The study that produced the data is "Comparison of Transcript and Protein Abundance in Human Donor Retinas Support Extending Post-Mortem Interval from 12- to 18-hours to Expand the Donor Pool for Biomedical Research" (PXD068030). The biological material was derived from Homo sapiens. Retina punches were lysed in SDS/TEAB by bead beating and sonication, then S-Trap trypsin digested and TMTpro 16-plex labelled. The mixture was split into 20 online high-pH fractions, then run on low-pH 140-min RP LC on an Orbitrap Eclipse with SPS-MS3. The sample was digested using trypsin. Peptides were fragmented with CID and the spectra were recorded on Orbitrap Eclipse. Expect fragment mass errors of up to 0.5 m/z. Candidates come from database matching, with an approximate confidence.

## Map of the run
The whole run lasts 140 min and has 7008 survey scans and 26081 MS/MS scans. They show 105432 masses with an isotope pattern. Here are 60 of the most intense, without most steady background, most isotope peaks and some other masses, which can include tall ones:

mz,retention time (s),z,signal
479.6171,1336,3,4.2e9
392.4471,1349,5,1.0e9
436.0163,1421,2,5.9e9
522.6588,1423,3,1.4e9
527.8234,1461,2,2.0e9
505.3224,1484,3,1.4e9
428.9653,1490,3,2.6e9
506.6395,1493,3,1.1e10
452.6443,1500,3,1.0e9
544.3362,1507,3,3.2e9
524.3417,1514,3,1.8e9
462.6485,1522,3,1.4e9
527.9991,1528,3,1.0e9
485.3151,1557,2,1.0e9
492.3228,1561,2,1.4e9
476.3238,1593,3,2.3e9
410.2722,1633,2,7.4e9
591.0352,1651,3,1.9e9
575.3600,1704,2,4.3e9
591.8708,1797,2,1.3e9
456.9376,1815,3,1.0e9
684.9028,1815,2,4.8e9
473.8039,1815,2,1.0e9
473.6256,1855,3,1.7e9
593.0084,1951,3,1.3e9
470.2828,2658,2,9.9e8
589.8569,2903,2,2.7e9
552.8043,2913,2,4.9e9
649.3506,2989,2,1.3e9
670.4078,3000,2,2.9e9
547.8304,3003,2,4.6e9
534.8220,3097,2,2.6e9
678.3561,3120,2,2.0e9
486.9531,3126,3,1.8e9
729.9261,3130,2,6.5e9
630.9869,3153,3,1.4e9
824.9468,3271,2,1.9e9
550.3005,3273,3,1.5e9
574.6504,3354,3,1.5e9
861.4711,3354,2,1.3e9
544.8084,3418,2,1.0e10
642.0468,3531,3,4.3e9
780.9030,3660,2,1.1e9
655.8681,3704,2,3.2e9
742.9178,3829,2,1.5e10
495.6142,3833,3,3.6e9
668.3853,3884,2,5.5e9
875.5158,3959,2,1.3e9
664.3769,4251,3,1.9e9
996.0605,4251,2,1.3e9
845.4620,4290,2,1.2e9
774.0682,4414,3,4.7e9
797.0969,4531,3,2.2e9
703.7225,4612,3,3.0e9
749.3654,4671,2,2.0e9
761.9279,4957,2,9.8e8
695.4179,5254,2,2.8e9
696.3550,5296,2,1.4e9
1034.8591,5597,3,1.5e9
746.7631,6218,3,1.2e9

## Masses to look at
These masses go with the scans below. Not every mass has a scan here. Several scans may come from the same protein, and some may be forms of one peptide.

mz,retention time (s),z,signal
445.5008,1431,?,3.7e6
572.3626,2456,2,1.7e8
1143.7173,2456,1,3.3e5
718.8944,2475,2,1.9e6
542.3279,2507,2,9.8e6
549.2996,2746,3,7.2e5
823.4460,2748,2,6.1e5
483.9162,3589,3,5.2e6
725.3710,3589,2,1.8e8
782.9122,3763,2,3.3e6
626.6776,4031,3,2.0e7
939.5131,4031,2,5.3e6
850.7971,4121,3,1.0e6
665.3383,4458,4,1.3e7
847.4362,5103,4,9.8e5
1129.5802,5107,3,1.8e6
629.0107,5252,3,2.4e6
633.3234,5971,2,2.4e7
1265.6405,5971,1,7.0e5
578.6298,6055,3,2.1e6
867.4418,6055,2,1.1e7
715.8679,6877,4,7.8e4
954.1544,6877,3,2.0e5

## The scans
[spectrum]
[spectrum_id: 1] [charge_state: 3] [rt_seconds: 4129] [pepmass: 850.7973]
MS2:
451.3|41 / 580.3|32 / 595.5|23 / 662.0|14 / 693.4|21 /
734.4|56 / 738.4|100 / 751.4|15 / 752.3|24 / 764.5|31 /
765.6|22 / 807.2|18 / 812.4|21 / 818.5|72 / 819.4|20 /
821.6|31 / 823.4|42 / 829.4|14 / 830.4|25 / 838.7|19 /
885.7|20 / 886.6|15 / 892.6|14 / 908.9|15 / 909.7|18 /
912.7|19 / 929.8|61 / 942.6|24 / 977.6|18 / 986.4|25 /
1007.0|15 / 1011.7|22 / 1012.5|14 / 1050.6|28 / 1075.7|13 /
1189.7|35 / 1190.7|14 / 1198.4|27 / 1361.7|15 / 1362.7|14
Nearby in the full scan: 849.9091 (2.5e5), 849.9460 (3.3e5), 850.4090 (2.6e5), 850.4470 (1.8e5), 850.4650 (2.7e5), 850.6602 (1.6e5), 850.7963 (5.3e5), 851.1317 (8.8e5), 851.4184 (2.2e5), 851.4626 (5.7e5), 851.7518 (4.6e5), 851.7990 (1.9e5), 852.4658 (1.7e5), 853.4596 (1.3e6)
Fragment ions:
451.3: y1
580.3: y2
693.4: y3
764.5: y4
892.6: y5
1189.7: y8
595.5: y8 2+
908.9: y14 2+
734.4: b5
1361.7: b11
830.4: b14 2+
929.8: b16 2+
829.4: b6-H2O
1190.7: y8 isotope
1362.7: b11 isotope
Putative peptide: (tmtpro)-EGSGVLPC(cam)VGTPAEQALEK(tmtpro)
Estimated confidence: probable
Protein: Retinol-binding protein 3 (RBP3, P10745)

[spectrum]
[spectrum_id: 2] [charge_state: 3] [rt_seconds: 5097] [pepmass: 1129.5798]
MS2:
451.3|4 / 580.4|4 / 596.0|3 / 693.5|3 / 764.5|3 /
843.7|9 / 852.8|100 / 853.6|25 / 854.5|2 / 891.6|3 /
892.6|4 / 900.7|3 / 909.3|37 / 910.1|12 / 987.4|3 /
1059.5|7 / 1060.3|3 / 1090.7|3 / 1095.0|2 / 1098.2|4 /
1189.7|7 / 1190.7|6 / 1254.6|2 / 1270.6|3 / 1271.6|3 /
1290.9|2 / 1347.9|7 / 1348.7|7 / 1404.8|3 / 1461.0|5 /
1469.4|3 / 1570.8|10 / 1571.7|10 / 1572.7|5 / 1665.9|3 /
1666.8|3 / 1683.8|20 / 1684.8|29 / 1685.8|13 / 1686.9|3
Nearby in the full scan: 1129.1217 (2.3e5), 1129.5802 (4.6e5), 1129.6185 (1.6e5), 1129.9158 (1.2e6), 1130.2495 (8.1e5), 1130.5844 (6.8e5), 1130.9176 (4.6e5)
Compared with scan 1, this peptide measures about 836.35 Da heavier. Shared peaks include that scan's y1, y2, y3, y4, y5, y8 and y14 2+. Shifted by that mass: scan 1's b5 to 1570.8 (b17 here).
Fragment ions:
451.3: y1
580.4: y2
693.5: y3
764.5: y4
892.6: y5
1189.7: y8
852.8: y13 2+
909.3: y14 2+
1270.6: b13
1570.8: b17
1683.8: b18
843.7: y13-H2O 2+
1665.9: b18-H2O
1666.8: b18-NH3
1090.7: b23-H2O 2+
1190.7: y8 isotope
1271.6: b13 isotope
1571.7: b17 isotope
Putative peptide: SLGPLGGGSQTWEGSGVLPC(cam)VGTPAEQALEK(tmtpro)
Estimated confidence: probable
Protein: Retinol-binding protein 3 (RBP3, P10745)

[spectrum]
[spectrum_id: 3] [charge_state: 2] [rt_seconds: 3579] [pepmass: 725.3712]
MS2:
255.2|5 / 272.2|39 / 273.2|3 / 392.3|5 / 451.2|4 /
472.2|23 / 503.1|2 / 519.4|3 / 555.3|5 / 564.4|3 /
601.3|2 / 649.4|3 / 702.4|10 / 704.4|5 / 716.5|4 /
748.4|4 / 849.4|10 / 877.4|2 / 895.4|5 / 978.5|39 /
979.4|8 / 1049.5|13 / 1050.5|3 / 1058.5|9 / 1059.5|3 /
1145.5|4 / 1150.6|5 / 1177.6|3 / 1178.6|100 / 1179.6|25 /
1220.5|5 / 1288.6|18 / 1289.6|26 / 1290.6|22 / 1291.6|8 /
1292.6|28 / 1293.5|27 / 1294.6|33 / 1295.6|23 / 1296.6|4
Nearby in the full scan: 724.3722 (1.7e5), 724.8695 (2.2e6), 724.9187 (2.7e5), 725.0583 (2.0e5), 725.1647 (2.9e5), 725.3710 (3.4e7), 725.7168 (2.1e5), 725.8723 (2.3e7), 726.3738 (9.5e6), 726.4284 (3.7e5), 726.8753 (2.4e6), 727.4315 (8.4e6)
Fragment ions:
272.2: y2
472.2: y4
601.3: y5
748.4: y6
895.4: y7
1058.5: y8
392.3: b1
555.3: b2
702.4: b3
849.4: b4
978.5: b5
1049.5: b6
1178.6: b7
255.2: y2-NH3
877.4: y7-H2O
1150.6: a7
716.5: prec-H2O 2+
979.4: b5 isotope
1050.5: b6 isotope
1059.5: y8 isotope
1179.6: b7 isotope
Putative peptide: (tmtpro)-SYFFEAEPR
Estimated confidence: secure
Protein: Retinol-binding protein 3 (RBP3, P10745)

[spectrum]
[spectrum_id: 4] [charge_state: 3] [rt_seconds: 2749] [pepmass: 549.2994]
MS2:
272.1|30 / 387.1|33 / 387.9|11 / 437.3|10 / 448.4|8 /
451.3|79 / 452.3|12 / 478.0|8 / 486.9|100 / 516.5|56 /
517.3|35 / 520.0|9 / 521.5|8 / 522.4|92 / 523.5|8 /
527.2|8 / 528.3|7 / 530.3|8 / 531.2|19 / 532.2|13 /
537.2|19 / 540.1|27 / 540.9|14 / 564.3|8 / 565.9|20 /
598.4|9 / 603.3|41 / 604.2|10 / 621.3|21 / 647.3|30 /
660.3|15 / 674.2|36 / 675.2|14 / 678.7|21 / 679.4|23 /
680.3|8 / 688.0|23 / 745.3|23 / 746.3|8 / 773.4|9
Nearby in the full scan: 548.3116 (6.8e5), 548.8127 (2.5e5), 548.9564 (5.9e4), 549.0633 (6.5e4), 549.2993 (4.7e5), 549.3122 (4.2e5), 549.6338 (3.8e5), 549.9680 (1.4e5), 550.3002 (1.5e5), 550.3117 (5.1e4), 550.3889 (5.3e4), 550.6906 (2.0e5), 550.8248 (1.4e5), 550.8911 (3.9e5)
Fragment ions:
272.1: y2
387.1: y3
603.3: y5
674.2: y6
745.3: y7
437.3: y8 2+
660.3: b4
773.4: b5
451.3: b6 2+
486.9: b7 2+
565.9: b9 2+
688.0: b11 2+
621.3: b10-H2O 2+
522.4: b8 2+ or y10 2+
604.2: y5 isotope
675.2: y6 isotope
746.3: y7 isotope
Putative peptide: (tmtpro)-LNAGLQAASEDPR
Estimated confidence: secure
Protein: Retinol-binding protein 3 (RBP3, P10745)

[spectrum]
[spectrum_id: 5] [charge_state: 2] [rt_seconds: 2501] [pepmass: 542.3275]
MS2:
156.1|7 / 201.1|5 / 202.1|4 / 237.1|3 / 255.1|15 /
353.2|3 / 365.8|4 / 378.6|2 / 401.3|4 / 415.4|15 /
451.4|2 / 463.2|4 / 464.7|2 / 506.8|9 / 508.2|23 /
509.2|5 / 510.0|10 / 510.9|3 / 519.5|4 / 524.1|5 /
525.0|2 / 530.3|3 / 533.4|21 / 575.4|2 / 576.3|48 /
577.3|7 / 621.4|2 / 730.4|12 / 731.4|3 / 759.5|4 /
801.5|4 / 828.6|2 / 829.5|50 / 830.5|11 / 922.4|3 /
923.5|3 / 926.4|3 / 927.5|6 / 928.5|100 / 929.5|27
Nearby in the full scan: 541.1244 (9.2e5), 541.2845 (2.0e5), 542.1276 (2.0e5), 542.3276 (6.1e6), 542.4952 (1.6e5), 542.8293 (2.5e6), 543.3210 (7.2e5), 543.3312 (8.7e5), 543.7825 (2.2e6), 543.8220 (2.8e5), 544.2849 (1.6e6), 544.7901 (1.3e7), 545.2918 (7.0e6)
Fragment ions:
156.1: y1
255.1: y2
508.2: y5
621.4: y6
463.2: b2
576.3: b3
730.4: b5
829.5: b6
928.5: b7
237.1: y2-H2O
801.5: a6
533.4: prec-H2O 2+
509.2: y5 isotope
577.3: b3 isotope
731.4: b5 isotope
830.5: b6 isotope
929.5: b7 isotope
Putative peptide: (tmtpro)-SALPGVVH
Estimated confidence: secure
Protein: Retinol-binding protein 3 (RBP3, P10745)

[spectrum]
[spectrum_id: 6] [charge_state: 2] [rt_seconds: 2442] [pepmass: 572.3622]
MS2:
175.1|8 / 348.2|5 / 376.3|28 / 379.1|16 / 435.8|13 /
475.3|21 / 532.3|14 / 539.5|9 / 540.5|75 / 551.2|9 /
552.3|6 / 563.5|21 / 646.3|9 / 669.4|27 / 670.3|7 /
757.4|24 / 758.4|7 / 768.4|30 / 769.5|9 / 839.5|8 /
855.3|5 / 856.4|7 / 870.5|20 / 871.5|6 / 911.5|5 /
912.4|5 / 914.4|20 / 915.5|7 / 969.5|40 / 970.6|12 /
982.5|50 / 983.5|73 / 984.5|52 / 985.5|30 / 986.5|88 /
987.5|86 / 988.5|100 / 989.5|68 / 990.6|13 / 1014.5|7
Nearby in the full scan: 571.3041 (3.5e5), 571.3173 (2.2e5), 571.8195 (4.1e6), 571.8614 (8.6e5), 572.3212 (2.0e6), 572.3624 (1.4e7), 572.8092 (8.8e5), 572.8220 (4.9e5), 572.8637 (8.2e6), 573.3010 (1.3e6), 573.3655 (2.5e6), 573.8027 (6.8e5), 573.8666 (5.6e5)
Fragment ions:
175.1: y1
669.4: y6
768.4: y7
376.3: b1
475.3: b2
532.3: b3
757.4: b5
870.5: b6
969.5: b7
348.2: a1
563.5: prec-H2O 2+
670.3: y6 isotope
758.4: b5 isotope
769.5: y7 isotope
871.5: b6 isotope
970.6: b7 isotope
Putative peptide: (tmtpro)-AVGPQLVR
Estimated confidence: secure
Protein: Retinol-binding protein 3 (RBP3, P10745)

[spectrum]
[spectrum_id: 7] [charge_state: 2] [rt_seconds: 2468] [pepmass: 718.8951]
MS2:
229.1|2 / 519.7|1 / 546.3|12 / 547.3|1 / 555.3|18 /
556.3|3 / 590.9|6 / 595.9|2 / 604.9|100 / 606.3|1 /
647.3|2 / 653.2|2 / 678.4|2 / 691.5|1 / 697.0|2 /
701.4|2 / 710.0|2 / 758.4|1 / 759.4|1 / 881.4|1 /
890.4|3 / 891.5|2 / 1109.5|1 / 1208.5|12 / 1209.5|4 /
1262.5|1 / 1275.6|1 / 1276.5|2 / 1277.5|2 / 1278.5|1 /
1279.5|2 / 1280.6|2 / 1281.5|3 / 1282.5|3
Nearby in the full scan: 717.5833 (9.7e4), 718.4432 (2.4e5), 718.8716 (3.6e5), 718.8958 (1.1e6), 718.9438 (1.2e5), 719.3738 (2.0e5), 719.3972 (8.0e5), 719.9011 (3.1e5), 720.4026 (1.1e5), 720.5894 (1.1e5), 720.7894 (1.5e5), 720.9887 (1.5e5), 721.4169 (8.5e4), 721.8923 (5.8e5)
Fragment ions:
653.2: b3
1109.5: b9
1208.5: b10
604.9: b10 2+
546.3: b9-H2O 2+
555.3: b9 2+ or y6-H2O
1209.5: b10 isotope
Putative peptide: (tmtpro)-HNPGGPSSAVPL
Estimated confidence: secure
Protein: Retinol-binding protein 3 (RBP3, P10745)

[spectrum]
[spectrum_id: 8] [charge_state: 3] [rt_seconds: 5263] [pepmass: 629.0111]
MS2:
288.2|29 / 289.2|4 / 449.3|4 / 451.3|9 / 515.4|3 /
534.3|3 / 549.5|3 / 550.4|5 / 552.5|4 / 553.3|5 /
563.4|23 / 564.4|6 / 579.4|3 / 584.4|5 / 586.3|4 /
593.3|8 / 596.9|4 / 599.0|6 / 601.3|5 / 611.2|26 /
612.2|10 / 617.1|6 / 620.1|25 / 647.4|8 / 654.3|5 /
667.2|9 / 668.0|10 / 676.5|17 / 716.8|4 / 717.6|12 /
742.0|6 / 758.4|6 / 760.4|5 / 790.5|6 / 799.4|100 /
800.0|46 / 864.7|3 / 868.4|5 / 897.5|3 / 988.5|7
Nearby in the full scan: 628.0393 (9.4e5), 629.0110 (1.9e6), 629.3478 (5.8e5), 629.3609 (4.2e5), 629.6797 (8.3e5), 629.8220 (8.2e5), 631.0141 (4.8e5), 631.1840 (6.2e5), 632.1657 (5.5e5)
Fragment ions:
288.2: y2
534.3: y4
647.4: y5
760.4: y6
897.5: y7
449.3: y7 2+
515.4: b2
758.4: b4
988.5: b6
563.4: b7 2+
620.1: b8 2+
676.5: b9 2+
742.0: b10 2+
799.4: b11 2+
611.2: b8-H2O 2+ or b8-NH3 2+
Putative peptide: (tmtpro)-PLQDTEHLIMDLR
Estimated confidence: secure
Protein: Retinol-binding protein 3 (RBP3, P10745)

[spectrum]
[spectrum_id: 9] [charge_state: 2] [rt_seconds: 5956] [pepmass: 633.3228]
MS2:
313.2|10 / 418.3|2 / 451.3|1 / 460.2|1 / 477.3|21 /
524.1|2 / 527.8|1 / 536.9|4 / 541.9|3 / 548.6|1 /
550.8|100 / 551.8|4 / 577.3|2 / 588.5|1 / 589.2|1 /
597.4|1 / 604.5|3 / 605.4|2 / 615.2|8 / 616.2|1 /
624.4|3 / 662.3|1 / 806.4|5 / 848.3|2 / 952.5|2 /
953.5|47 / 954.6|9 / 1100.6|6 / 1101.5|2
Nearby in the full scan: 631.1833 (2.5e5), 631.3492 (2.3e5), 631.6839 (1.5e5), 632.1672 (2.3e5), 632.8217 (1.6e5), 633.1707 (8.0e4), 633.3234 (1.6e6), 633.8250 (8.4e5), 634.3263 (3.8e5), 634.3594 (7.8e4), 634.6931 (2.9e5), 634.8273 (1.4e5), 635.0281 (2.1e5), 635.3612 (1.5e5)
Fragment ions:
313.2: y2
460.2: y3
418.3: b1
604.5: b3
806.4: b5
953.5: b6
1100.6: b7
624.4: prec-H2O 2+
954.6: b6 isotope
1101.5: b7 isotope
Putative peptide: (tmtpro)-IGESDFFF
Estimated confidence: secure
Protein: Retinol-binding protein 3 (RBP3, P10745)

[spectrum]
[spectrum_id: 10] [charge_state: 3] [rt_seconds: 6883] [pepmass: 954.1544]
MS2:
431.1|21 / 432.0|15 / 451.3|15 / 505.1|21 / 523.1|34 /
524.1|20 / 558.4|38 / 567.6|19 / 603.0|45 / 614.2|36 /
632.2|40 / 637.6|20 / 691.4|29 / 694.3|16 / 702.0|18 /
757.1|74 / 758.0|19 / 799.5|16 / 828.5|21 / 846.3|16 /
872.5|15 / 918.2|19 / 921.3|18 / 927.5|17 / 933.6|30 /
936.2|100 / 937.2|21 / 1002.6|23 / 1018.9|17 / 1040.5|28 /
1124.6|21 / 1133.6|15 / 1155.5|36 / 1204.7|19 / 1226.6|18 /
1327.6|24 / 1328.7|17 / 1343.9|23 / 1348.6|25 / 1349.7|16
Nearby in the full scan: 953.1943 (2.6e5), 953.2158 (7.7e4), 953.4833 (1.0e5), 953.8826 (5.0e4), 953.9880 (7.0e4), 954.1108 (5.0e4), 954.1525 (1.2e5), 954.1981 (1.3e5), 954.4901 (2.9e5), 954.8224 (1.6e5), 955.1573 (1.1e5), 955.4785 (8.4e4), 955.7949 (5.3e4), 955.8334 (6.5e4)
Fragment ions:
799.5: y7
927.5: y8
1040.5: y9
1155.5: y10
1226.6: y11
1327.6: y12
921.3: y17 2+
691.4: b4
933.6: b6
1133.6: b8
1204.7: b9
603.0: b9 2+
1343.9: b23 2+
558.4: b3-H2O
1002.6: b7-H2O
614.2: y11 2+ or y17 3+
1328.7: y12 isotope
Putative peptide: (tmtpro)-TAVDLESLASQ(deam)LTADLQEVSGDHR
Estimated confidence: probable
Protein: Retinol-binding protein 3 (RBP3, P10745)

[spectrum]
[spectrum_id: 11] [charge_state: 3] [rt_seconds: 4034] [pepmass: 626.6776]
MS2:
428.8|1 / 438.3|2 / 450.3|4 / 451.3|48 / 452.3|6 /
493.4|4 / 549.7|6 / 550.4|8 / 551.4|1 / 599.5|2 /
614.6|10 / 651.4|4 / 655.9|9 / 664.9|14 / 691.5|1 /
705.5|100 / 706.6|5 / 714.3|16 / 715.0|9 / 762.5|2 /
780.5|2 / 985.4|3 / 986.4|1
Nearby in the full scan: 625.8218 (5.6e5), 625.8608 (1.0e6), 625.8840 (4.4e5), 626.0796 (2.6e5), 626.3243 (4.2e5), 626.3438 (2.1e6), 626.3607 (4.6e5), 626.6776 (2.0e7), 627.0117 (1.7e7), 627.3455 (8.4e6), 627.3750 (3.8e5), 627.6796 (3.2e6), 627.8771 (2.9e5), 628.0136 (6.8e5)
Fragment ions:
451.3: y1
550.4: y2
651.4: y3
780.5: y4
452.3: b1
985.4: b6
493.4: b6 2+
549.7: b7 2+
614.6: b8 2+
664.9: b9 2+
762.5: y4-H2O
655.9: b9-H2O 2+
705.5: b10-H2O 2+
714.3: b10 2+ or y10 2+
551.4: y2 isotope
986.4: b6 isotope
Putative peptide: (tmtpro)-FDAM(ox)AELETVK(tmtpro)
Estimated confidence: secure
Protein: Retinol-binding protein 3 (RBP3, P10745)

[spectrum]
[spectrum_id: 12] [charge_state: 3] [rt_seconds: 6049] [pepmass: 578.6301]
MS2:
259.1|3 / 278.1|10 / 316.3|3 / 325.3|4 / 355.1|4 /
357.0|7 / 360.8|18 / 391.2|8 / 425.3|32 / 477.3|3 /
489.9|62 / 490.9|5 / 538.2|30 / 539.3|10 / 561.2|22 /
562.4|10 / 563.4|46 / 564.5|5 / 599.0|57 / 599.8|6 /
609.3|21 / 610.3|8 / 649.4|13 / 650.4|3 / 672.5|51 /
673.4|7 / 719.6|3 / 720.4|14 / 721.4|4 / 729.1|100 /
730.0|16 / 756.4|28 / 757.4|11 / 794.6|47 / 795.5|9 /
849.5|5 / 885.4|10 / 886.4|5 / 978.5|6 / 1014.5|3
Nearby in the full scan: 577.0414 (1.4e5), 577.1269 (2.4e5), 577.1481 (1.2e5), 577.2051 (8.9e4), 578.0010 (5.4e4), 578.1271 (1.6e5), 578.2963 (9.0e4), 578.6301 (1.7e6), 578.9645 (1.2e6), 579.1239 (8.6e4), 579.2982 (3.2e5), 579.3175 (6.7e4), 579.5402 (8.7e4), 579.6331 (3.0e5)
Fragment ions:
278.1: y2
391.2: y3
538.2: y4
609.3: y5
756.4: y6
885.4: y7
1014.5: y8
477.3: b2
649.4: b4
720.4: b5
360.8: b5 2+
849.5: b6
425.3: b6 2+
978.5: b7
489.9: b7 2+
563.4: b8 2+
599.0: b9 2+
672.5: b10 2+
729.1: b11 2+
794.6: b12 2+
539.3: y4 isotope
610.3: y5 isotope
650.4: b4 isotope
721.4: b5 isotope
757.4: y6 isotope
886.4: y7 isotope
Putative peptide: (tmtpro)-TATAAEEFAFLMQ
Estimated confidence: secure
Protein: Retinol-binding protein 3 (RBP3, P10745)

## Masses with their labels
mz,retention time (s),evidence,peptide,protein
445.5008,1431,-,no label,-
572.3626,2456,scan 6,(tmtpro)-AVGPQLVR,RBP3
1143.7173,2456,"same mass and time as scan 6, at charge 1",(tmtpro)-AVGPQLVR,RBP3
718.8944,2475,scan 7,(tmtpro)-HNPGGPSSAVPL,RBP3
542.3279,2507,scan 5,(tmtpro)-SALPGVVH,RBP3
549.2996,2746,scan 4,(tmtpro)-LNAGLQAASEDPR,RBP3
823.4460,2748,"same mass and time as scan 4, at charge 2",(tmtpro)-LNAGLQAASEDPR,RBP3
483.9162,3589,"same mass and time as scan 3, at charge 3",(tmtpro)-SYFFEAEPR,RBP3
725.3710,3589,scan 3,(tmtpro)-SYFFEAEPR,RBP3
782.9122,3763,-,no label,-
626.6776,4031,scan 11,(tmtpro)-FDAM(ox)AELETVK(tmtpro),RBP3
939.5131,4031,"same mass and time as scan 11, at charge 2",(tmtpro)-FDAM(ox)AELETVK(tmtpro),RBP3
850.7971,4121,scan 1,(tmtpro)-EGSGVLPC(cam)VGTPAEQALEK(tmtpro),RBP3
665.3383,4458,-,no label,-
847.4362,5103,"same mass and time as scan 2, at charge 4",SLGPLGGGSQTWEGSGVLPC(cam)VGTPAEQALEK(tmtpro),RBP3
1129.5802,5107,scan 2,SLGPLGGGSQTWEGSGVLPC(cam)VGTPAEQALEK(tmtpro),RBP3
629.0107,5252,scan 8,(tmtpro)-PLQDTEHLIMDLR,RBP3
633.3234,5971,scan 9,(tmtpro)-IGESDFFF,RBP3
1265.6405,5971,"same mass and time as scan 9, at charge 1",(tmtpro)-IGESDFFF,RBP3
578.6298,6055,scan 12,(tmtpro)-TATAAEEFAFLMQ,RBP3
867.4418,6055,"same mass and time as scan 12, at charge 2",(tmtpro)-TATAAEEFAFLMQ,RBP3
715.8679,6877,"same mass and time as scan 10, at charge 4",(tmtpro)-TAVDLESLASQ(deam)LTADLQEVSGDHR,RBP3
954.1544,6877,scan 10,(tmtpro)-TAVDLESLASQ(deam)LTADLQEVSGDHR,RBP3

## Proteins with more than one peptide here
- Scans 1, 2, 3, 4, 5, 6, 7, 8, 9, 10, 11 and 12: 12 peptides of Retinol-binding protein 3 (RBP3, P10745). These scans cover residues 271-278, 285-315, 324-331, 372-384, 467-491, 545-557, 675-698, 748-766 and 798-806 of its 1247 residues.